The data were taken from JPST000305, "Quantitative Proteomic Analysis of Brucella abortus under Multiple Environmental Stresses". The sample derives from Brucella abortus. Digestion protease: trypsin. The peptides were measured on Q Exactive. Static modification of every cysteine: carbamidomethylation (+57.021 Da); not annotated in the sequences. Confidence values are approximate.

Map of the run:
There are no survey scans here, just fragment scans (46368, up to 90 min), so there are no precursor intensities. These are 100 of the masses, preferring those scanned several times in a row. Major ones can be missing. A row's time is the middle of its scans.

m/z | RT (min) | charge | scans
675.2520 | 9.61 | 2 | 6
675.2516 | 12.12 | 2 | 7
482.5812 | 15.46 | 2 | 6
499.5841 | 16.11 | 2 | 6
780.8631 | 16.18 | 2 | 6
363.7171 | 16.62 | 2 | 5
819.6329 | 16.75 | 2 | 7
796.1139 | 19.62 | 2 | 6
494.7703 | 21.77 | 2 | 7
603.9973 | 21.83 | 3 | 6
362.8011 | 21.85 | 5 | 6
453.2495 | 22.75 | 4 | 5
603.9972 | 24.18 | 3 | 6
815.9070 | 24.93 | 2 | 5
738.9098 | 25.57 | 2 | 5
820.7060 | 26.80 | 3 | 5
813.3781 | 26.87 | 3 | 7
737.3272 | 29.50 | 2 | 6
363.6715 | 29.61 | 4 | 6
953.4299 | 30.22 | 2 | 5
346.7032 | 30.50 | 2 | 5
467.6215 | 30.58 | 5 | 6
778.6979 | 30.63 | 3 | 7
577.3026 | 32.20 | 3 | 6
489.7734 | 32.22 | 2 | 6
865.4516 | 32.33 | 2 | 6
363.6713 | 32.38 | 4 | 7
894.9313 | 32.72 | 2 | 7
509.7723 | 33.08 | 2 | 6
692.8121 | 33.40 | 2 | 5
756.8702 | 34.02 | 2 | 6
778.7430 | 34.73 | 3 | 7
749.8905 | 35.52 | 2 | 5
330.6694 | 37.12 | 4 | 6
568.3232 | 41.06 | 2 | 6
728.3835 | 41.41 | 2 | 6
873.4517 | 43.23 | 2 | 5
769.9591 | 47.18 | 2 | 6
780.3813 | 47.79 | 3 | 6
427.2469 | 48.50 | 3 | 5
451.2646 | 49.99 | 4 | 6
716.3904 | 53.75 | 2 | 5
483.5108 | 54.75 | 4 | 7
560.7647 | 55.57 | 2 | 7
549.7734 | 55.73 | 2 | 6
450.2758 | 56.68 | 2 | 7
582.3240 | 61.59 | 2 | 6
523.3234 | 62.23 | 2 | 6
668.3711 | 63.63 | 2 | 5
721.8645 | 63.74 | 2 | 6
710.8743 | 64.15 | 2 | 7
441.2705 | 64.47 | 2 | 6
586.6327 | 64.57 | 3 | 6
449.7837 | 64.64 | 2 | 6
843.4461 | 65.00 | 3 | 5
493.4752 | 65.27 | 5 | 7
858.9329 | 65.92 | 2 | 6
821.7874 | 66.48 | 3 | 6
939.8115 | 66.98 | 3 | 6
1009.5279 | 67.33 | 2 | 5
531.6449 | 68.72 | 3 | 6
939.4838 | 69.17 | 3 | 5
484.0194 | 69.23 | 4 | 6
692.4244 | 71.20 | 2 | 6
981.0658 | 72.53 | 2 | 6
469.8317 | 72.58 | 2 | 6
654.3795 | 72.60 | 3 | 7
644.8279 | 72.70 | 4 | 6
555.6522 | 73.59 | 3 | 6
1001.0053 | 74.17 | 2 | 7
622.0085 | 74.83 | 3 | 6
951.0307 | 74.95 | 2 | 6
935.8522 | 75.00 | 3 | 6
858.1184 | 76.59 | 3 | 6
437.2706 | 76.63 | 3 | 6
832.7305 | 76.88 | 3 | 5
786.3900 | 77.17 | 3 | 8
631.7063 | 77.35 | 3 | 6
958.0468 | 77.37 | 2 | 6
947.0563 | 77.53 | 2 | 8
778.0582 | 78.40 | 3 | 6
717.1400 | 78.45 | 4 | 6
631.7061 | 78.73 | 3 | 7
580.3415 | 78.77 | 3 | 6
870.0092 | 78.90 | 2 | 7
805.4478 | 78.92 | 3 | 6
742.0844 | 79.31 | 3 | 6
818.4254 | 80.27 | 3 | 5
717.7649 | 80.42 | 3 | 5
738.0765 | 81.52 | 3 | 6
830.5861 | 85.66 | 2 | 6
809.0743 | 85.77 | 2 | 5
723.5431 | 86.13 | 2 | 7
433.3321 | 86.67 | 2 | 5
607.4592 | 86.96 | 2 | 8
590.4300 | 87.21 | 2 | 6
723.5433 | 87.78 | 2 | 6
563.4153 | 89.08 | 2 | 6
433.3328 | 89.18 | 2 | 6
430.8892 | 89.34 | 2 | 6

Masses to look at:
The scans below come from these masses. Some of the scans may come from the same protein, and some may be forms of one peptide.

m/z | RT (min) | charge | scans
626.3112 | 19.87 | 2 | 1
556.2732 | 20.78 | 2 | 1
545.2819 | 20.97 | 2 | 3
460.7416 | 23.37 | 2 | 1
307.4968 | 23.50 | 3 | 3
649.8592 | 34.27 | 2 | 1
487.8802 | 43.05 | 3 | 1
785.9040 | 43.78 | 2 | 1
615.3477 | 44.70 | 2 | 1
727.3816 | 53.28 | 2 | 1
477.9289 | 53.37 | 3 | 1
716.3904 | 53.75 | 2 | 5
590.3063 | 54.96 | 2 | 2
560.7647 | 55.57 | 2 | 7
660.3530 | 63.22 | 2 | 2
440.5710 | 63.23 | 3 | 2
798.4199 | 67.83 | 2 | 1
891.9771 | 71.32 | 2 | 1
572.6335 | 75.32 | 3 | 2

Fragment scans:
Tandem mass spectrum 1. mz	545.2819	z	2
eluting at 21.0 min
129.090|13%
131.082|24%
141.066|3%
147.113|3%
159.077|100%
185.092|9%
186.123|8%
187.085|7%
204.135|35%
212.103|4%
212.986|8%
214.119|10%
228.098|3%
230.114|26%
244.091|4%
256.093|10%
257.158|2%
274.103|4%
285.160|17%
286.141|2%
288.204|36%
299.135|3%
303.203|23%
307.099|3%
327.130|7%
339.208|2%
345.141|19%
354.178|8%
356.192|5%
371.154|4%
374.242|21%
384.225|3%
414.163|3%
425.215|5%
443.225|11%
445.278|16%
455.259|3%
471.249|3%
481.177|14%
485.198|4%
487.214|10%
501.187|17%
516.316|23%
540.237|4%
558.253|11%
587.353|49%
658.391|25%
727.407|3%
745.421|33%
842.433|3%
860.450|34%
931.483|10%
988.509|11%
Rank 1: TGADSAAAAAVGK, 0.99
Ion assignments: a2 = 131.082; b2-18 = 141.066; y1 = 147.113; b2 = 159.077; y2-18 = 186.123; y2 = 204.135; b3-18 = 212.103; int. AAA = 214.119; b3 = 230.114; int. GAD = 244.091; int. ADS-18 = 256.093; int. ADS = 274.103; y3 = 303.203; b4-18 = 327.130; b4 = 345.141; y4 = 374.242; b5-18 = 414.163; y5 = 445.278; b6-18 = 485.198; y6 = 516.316; y7 = 587.353; y8 = 658.391; y9-18 = 727.407; y9 = 745.421; y10-18 = 842.433; y10 = 860.450; y11 = 931.483; y12 = 988.509

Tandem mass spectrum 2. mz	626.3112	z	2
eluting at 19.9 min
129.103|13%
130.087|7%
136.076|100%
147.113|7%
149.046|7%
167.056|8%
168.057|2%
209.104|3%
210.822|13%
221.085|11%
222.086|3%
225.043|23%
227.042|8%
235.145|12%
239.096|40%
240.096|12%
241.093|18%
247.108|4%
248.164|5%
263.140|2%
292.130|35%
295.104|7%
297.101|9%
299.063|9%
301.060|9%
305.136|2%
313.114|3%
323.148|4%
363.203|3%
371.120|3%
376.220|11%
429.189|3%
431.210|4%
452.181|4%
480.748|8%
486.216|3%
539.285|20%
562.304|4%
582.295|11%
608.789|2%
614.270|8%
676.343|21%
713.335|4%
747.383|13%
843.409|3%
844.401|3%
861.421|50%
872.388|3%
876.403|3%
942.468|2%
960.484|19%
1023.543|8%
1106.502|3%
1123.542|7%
Rank 1: GAYVNAHYGATK, 0.99
Ion assignments: y1-18 = 129.103; y1-17 = 130.087; imm Y = 136.076; y1 = 147.113; int. AH = 209.104; int. YV-28 = 235.145; y2 = 248.164; int. YV = 263.140; b3 = 292.130; int. NAH = 323.148; y4 = 376.220; int. AHYG = 429.189; y8(2+) = 431.210; y9(2+) = 480.748; y5 = 539.285; y6 = 676.343; b7 = 713.335; y7 = 747.383; y8-18 = 843.409; y8-17 = 844.401; y8 = 861.421; b8 = 876.403; y9-18 = 942.468; y9 = 960.484; y10 = 1123.542

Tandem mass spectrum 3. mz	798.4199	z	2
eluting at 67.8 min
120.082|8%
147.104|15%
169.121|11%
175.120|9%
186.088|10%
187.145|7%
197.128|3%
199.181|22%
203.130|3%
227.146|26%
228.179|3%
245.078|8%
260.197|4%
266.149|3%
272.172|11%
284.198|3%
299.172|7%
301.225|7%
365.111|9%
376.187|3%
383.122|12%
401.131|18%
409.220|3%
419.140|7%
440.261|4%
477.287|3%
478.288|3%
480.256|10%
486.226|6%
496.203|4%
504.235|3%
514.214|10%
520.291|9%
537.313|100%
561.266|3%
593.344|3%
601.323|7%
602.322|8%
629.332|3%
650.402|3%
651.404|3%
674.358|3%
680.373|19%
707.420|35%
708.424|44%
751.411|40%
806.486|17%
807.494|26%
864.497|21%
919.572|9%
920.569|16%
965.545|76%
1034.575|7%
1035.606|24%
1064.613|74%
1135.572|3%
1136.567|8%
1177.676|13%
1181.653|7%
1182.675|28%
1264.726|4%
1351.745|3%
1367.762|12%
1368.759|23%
Rank 1: EDSSIVTLASLAAYR, 0.99
Ion assignments: y1 = 175.120; b2 = 245.078; b4-18 = 401.131; y3 = 409.220; b4 = 419.140; y4 = 480.256; b5-18 = 514.214; y5 = 593.344; y6 = 680.373; y7 = 751.411; y8 = 864.497; y9 = 965.545; y10 = 1064.613; y12 = 1264.726; y13 = 1351.745
Probably co-isolated: LLGQFDLVGIPPAPR/2 at m/z 796.96, with y2 = 272.172; b3 = 284.198; y4 = 440.261; y5 = 537.313; y6 = 650.402; y7 = 707.420; y8 = 806.486; y9 = 919.572

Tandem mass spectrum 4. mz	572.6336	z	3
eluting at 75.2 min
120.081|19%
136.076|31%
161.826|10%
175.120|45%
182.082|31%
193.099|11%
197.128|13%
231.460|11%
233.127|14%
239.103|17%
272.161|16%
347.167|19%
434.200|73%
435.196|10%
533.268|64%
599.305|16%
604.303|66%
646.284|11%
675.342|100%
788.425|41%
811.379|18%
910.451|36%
Rank 1: LGEEAVETVIAAVSGDR, 0.99
Ion assignments: y1 = 175.120; a3 = 272.161; y3 = 347.167; y4 = 434.200; y5 = 533.268; b6 = 599.305; y6 = 604.303; y7 = 675.342; y8 = 788.425; b8-18 = 811.379; b9-18 = 910.451

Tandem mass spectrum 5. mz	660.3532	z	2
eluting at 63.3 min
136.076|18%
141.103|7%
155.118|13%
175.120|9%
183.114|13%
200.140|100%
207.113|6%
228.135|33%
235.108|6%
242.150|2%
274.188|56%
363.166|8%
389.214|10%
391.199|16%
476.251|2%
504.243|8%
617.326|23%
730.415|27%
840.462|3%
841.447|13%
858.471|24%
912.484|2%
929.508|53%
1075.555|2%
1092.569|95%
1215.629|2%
Rank 1: NIYAQIIDDVR, 0.99
Ion assignments: imm Y = 136.076; y1 = 175.120; a2 = 200.140; int. YA-28 = 207.113; b2 = 228.135; int. YA = 235.108; int. QI = 242.150; y2 = 274.188; int. YAQ = 363.166; y3 = 389.214; b3 = 391.199; int. IYAQ = 476.251; y4 = 504.243; y5 = 617.326; y6 = 730.415; y7-18 = 840.462; y7-17 = 841.447; y7 = 858.471; y8-17 = 912.484; y8 = 929.508; y9-17 = 1075.555; y9 = 1092.569

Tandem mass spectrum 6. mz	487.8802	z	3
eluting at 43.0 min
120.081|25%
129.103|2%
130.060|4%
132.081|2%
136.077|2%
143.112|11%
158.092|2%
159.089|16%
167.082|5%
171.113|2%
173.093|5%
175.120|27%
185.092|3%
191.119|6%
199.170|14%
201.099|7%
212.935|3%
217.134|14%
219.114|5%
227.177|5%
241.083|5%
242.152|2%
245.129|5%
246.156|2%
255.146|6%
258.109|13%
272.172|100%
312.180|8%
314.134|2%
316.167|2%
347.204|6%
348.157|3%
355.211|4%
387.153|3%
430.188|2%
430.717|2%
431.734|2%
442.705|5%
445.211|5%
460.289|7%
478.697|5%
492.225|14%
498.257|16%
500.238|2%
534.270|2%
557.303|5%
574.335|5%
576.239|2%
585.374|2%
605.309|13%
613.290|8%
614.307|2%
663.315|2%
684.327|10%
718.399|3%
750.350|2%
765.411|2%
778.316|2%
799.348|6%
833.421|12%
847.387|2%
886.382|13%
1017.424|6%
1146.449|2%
Rank 1: PFAEMSDADWHR, 0.99
Ion assignments: imm F = 120.081; y1-17 = 158.092; imm W = 159.089; y1 = 175.120; a2 = 217.134; b2 = 245.129; y2 = 312.180; b3 = 316.167; int. FAE = 348.157; b4 = 445.211; y3 = 498.257; b5 = 576.239; y4 = 613.290; y5 = 684.327; b7 = 778.316; y6 = 799.348; y7 = 886.382; y8 = 1017.424; y9 = 1146.449

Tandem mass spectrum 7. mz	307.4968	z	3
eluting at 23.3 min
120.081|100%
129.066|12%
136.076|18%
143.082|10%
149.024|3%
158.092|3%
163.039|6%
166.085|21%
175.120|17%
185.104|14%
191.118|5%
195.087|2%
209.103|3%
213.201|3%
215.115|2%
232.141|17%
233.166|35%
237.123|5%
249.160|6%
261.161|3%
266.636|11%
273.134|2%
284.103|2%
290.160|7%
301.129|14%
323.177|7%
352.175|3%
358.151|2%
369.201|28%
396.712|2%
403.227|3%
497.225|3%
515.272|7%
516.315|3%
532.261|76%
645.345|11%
Rank 1: GAFIYHGR, 0.99
Ion assignments: imm F = 120.081; b2 = 129.066; imm Y = 136.076; y1-17 = 158.092; y1 = 175.120; y3(2+) = 185.104; int. HG = 195.087; y2-17 = 215.115; y2 = 232.141; int. FI-28 = 233.166; int. FI = 261.161; y4(2+) = 266.636; int. YH-28 = 273.134; int. YH = 301.129; y5(2+) = 323.177; y3-17 = 352.175; int. YHG = 358.151; y3 = 369.201; y6(2+) = 396.712; y4 = 532.261; y5 = 645.345

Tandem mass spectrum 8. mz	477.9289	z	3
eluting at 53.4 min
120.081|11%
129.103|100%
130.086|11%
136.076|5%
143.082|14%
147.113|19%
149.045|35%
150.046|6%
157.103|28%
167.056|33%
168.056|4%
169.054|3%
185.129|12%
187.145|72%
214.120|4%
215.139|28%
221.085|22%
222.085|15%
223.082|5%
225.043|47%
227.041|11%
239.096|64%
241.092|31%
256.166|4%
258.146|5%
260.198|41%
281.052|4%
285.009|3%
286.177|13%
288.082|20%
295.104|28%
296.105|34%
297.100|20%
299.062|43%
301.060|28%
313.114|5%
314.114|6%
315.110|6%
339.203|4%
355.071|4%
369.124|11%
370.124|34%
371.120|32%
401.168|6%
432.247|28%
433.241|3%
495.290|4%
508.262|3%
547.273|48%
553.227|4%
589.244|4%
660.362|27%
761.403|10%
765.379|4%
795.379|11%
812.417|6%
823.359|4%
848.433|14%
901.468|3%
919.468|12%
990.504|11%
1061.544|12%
Rank 1: GVTLAAASTLDGDLK, 0.99
Ion assignments: a2 = 129.103; y1-17 = 130.086; y1 = 147.113; int. AAA = 214.120; int. LAA = 256.166; b3 = 258.146; y2 = 260.198; int. TLA = 286.177; int. DGD = 288.082; int. LDGD = 401.168; y4 = 432.247; b6-18 = 495.290; y5 = 547.273; y6 = 660.362; y7 = 761.403; y8 = 848.433; y9-18 = 901.468; y9 = 919.468; y10 = 990.504; y11 = 1061.544

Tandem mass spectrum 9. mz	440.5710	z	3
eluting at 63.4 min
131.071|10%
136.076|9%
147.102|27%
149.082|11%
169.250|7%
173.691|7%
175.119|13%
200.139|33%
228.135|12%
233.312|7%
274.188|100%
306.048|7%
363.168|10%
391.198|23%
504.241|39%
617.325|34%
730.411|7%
The same neutral mass as scan 5, in a different charge state and at about the same time. The peaks in common include that scan's b2, b3, y1, y2, y4, y5 and y6.
Rank 1: NIYAQIIDDVR, 0.99
Ion assignments: imm Y = 136.076; y1 = 175.119; a2 = 200.139; b2 = 228.135; y2 = 274.188; int. YAQ = 363.168; b3 = 391.198; y4 = 504.241; y5 = 617.325; y6 = 730.411

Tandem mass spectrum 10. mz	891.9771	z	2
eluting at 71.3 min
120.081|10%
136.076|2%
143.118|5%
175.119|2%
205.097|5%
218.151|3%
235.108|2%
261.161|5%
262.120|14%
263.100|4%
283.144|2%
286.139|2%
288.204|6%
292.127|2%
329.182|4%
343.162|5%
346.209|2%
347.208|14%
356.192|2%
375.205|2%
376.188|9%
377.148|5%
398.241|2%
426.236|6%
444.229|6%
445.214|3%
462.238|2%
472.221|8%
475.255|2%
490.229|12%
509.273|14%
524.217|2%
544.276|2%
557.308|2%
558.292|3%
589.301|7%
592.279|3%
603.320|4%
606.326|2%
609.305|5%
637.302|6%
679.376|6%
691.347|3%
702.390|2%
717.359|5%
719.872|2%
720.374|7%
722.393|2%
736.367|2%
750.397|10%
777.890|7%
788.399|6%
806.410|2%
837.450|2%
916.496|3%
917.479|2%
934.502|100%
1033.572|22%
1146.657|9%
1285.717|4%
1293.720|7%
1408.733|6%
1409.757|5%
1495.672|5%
Rank 1: FGGIDFLVPSAGIYQAK, 0.99
Ion assignments: imm F = 120.081; imm Y = 136.076; b2 = 205.097; y2 = 218.151; int. FL = 261.161; b3 = 262.120; int. GID = 286.139; y3-17 = 329.182; int. GGID = 343.162; y3 = 346.209; a4 = 347.208; b4 = 375.205; int. IDF = 376.188; int. PSAGI = 426.236; a5 = 462.238; b5-18 = 472.221; int. DFLV = 475.255; b5 = 490.229; y4 = 509.273; int. PSAGIY = 589.301; a6 = 609.305; b6 = 637.302; y6 = 679.376; y8 = 837.450; y9-18 = 916.496; y9-17 = 917.479; y9 = 934.502; y10 = 1033.572; y11 = 1146.657; y12 = 1293.720

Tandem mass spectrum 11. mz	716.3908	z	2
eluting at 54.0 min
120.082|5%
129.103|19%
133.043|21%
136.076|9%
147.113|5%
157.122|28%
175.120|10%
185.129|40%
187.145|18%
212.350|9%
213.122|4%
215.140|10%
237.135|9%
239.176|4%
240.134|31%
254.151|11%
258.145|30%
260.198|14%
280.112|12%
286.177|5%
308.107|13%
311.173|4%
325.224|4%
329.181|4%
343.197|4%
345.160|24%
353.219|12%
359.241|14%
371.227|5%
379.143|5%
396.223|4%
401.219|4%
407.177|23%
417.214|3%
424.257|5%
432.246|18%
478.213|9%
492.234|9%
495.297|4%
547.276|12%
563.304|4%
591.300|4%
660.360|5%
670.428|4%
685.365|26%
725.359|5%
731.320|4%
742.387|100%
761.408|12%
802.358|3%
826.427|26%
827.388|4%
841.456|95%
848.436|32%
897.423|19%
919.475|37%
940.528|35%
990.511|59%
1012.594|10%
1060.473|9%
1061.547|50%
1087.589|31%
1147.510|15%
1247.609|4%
The same neutral mass as scan 8, at another charge. Recurring here: scan 8's y4, y5, y6, y7, y8, y9, y10 and y11.
Rank 1: GVTLAAASTLDGDLK, 0.99
Ion assignments: a2 = 129.103; y1 = 147.113; b3-18 = 240.134; b3 = 258.145; y2 = 260.198; int. TLA = 286.177; b4-18 = 353.219; b4 = 371.227; b5-18 = 424.257; y4 = 432.246; b6-18 = 495.297; y5 = 547.276; y6 = 660.360; y7 = 761.408; y8 = 848.436; y9 = 919.475; y10 = 990.511; y11 = 1061.547

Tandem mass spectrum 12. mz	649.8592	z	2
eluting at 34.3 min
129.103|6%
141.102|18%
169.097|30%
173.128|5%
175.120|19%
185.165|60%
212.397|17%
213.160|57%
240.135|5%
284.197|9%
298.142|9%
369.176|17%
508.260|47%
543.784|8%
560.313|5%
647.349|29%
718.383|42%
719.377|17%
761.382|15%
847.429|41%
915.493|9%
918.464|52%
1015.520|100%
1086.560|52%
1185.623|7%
Rank 1: unknown

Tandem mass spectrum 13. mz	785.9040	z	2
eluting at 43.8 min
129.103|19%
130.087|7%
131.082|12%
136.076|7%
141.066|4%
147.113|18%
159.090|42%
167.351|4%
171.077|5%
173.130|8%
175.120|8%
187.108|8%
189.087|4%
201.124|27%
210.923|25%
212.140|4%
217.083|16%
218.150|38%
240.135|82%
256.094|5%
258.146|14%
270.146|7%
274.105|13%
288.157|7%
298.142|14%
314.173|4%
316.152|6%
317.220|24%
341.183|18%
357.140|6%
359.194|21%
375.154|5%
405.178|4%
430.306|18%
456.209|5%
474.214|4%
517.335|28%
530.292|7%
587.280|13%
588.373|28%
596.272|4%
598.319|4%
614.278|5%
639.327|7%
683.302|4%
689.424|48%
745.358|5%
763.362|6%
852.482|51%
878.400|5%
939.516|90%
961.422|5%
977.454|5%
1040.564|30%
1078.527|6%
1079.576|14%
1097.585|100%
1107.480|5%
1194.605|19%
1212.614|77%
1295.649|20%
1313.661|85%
Rank 1: ASVTDGTSYTASLVAK, 0.99
Ion assignments: y1-18 = 129.103; y1-17 = 130.087; a2 = 131.082; imm Y = 136.076; b2-18 = 141.066; y1 = 147.113; int. TS-18 = 171.077; int. SV = 187.108; int. TS = 189.087; y2-17 = 201.124; int. TD = 217.083; y2 = 218.150; b3-18 = 240.135; int. TDG-18 = 256.094; b3 = 258.146; int. SVT-18 = 270.146; int. TDG = 274.105; int. SVT = 288.157; int. VTD-18 = 298.142; int. VTD = 316.152; y3 = 317.220; b4-18 = 341.183; b4 = 359.194; int. TDGT = 375.154; y4 = 430.306; b5-18 = 456.209; b5 = 474.214; y5 = 517.335; y6 = 588.373; b7-18 = 614.278; y7 = 689.424; y8 = 852.482; y9 = 939.516; y10 = 1040.564; y11-18 = 1079.576; y11 = 1097.585; y12-18 = 1194.605; y12 = 1212.614; y13-18 = 1295.649; y13 = 1313.661

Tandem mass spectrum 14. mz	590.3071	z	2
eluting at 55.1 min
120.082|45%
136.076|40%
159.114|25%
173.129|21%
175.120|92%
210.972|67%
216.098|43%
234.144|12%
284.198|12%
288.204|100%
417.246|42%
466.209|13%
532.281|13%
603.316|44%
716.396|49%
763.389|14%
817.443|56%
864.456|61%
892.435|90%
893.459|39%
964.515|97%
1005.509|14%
Rank 1: SQFTLADLER, 0.99
Ion assignments: imm F = 120.082; y1 = 175.120; b2 = 216.098; y3 = 417.246; y4 = 532.281; y5 = 603.316; y6 = 716.396; y7 = 817.443; y8 = 964.515

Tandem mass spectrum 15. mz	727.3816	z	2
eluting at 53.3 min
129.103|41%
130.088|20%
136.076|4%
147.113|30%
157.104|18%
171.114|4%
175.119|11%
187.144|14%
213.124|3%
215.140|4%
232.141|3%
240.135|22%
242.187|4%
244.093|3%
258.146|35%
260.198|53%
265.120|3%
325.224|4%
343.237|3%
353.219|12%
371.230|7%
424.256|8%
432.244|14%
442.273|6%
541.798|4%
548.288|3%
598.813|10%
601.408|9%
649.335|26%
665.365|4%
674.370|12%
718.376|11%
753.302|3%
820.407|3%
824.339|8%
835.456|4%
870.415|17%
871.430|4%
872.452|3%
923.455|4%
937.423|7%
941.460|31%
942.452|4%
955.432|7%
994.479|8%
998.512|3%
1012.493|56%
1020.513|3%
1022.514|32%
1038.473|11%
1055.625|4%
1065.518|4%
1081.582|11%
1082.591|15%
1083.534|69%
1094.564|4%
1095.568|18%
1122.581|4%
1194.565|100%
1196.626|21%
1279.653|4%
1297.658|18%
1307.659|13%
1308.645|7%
Relative to scan 11, this peptide measures about 21.98 Da heavier. Recurring here: scan 11's b3, b4, y1, y2 and y4. Moved by the same mass: scan 11's y8 to 870.415, y9 to 941.460, y10 to 1012.493, y11 to 1083.534.
Rank 1: GVTLAAASTLDGDLK + a sodium ion in place of a proton (+21.982 Da) (site open), 0.90
Ion assignments: a2 = 129.103; y1-17 = 130.088; y1 = 147.113; int. TL-28 = 187.144; int. TL = 215.140; b3-18 = 240.135; y2-18 = 242.187; b3 = 258.146; y2 = 260.198; a4 = 343.237; b4-18 = 353.219; b4 = 371.230; b5-18 = 424.256; y4 = 432.244; b5 = 442.273; y12(2+) = 598.813; y13(2+) = 649.335; parent-18(2+) = 718.376; y8 = 870.415; y9-18 = 923.455; y9 = 941.460; y10-18 = 994.479; y10 = 1012.493; b11 = 1022.514; y11-18 = 1065.518; y11 = 1083.534; b13 = 1194.565; y12 = 1196.626; y13-18 = 1279.653; y13 = 1297.658; b14 = 1307.659

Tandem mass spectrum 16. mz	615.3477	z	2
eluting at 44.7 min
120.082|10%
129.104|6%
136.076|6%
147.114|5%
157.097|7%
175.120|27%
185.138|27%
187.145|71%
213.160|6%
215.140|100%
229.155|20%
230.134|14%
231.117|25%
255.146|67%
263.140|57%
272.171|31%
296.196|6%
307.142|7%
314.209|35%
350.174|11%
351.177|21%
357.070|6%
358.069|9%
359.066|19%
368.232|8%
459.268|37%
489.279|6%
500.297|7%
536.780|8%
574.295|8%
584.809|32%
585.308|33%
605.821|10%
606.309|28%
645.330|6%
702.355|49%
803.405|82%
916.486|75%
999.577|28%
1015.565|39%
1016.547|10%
Rank 1: TLVLTGAN[+0.9840]GGIGR, 0.99
Ion assignments: y1 = 175.120; a2 = 187.145; int. LV = 213.160; b2 = 215.140; b3-18 = 296.196; b3 = 314.209; y5 = 459.268; y6 = 574.295; y7 = 645.330; y8 = 702.355; y9 = 803.405; y10 = 916.486; y11 = 1015.565

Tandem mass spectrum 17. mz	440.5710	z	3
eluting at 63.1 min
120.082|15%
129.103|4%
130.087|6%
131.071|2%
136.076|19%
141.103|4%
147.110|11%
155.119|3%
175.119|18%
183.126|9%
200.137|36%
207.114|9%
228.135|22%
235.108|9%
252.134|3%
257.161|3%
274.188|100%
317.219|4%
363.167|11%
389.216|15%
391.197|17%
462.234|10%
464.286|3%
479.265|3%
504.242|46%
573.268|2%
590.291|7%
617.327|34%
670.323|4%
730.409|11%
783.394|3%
The same precursor as scan 9 and at about the same time. Recurring here: scan 9's b2, b3, y1, y2, y4, y5 and y6.
Rank 1: NIYAQIIDDVR, 0.99
Ion assignments: imm Y = 136.076; y1 = 175.119; a2 = 200.137; int. YA-28 = 207.114; b2 = 228.135; int. YA = 235.108; y2-17 = 257.161; y2 = 274.188; int. YAQ = 363.167; y3 = 389.216; b3 = 391.197; b4 = 462.234; y4 = 504.242; b5-17 = 573.268; b5 = 590.291; y5 = 617.327; y6 = 730.409

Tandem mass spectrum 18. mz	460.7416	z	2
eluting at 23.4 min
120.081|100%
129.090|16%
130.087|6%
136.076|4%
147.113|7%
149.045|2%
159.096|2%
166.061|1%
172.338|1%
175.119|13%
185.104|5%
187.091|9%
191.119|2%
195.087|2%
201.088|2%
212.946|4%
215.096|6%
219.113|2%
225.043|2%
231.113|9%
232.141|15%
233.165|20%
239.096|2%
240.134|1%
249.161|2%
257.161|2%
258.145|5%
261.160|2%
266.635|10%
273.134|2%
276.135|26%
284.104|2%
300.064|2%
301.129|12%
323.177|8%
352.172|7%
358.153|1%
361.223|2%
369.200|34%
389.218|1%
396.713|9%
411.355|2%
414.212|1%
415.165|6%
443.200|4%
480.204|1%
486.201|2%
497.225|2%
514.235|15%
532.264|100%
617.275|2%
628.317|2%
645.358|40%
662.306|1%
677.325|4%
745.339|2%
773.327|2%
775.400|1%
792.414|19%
The same neutral mass as scan 7, in a different charge state and at about the same time. The peaks in common include scan 7's y1, y2, y3, y4, y4(2+), y5(2+) and y6(2+).
Rank 1: GAFIYHGR, 0.99
Ion assignments: imm F = 120.081; imm Y = 136.076; y1 = 175.119; int. AF-28 = 191.119; int. HG = 195.087; int. AF = 219.113; y2 = 232.141; int. FI-28 = 233.165; int. FI = 261.160; y4(2+) = 266.635; int. YH-28 = 273.134; b3 = 276.135; int. YH = 301.129; y5(2+) = 323.177; y3-17 = 352.172; int. YHG = 358.153; a4 = 361.223; y3 = 369.200; b4 = 389.218; y6(2+) = 396.713; int. IYH = 414.212; y4 = 532.264; y5-17 = 628.317; y6 = 792.414

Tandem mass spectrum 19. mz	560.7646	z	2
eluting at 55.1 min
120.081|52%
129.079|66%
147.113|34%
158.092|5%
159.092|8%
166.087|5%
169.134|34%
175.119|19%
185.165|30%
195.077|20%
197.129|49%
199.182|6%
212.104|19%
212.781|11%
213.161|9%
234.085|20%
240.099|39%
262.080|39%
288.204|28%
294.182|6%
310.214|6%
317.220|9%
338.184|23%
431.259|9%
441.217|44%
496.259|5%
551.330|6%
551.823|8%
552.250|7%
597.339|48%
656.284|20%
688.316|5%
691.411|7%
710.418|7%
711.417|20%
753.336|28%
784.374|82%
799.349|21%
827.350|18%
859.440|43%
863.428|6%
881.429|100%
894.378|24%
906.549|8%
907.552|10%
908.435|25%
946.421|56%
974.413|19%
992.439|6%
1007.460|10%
Rank 1: no peptide assigned

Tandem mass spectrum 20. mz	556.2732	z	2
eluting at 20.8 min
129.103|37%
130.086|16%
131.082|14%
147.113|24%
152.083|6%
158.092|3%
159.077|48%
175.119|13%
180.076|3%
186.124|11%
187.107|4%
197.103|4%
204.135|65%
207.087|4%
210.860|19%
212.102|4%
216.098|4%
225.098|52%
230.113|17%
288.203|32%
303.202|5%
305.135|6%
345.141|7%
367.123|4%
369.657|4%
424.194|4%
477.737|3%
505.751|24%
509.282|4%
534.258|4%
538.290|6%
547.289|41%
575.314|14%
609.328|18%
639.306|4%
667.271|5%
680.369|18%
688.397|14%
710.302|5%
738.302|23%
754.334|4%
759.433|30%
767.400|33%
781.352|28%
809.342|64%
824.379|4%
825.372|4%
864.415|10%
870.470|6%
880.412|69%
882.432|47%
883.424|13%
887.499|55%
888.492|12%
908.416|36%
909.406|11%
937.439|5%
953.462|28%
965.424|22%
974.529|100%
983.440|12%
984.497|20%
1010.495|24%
Rank 1: unidentified

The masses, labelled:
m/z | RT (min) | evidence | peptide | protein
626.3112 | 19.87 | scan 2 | GAYVNAHYGATK | Hypothetical 3-oxoacyl-(Acyl-carrier-protein) reductase (Q57A52)
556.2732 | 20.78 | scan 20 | unlabelled | -
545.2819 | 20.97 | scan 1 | TGADSAAAAAVGK | rplR
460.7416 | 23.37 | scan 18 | GAFIYHGR | rplR
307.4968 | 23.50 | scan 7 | GAFIYHGR | rplR
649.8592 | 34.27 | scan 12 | unlabelled | -
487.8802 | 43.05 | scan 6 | PFAEMSDADWHR | Hypothetical 3-oxoacyl-(Acyl-carrier-protein) reductase (Q57A52)
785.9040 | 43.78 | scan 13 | ASVTDGTSYTASLVAK | hisE
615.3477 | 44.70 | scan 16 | TLVLTGAN[+0.9840]GGIGR | Hypothetical 3-oxoacyl-(Acyl-carrier-protein) reductase (Q57A52)
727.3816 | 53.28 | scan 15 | GVTLAAASTLDGDLK plus a sodium ion in place of a proton (+21.982 Da), site not determined | rplR
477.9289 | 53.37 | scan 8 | GVTLAAASTLDGDLK | rplR
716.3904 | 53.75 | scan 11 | GVTLAAASTLDGDLK | rplR
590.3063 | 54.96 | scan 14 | SQFTLADLER | hisE
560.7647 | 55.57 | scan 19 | unlabelled | -
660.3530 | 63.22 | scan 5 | NIYAQIIDDVR | rplR
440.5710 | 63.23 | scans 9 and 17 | NIYAQIIDDVR | rplR
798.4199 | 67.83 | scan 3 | EDSSIVTLASLAAYR | Hypothetical 3-oxoacyl-(Acyl-carrier-protein) reductase (Q57A52)
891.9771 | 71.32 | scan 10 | FGGIDFLVPSAGIYQAK | Hypothetical 3-oxoacyl-(Acyl-carrier-protein) reductase (Q57A52)
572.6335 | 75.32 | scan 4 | LGEEAVETVIAAVSGDR | hisE

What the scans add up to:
- Scans 1, 5, 7, 8, 9, 11, 15, 17 and 18: 4 peptides of Large ribosomal subunit protein uL18 (rplR, Q57CS4). These scans cover residues 37-62, 67-79 and 98-105 of its 120 residues.
- Scans 2, 3, 6, 10 and 16: 5 peptides of Hypothetical 3-oxoacyl-(Acyl-carrier-protein) reductase (BruAb2_0030, Q57A52). These scans cover residues 9-21, 81-109 and 131-157 of its 245 residues.
- Scans 4, 13 and 14: 3 peptides of Phosphoribosyl-ATP pyrophosphatase (hisE, Q57AH2). These scans cover residues 2-11, 17-32 and 41-57 of its 107 residues.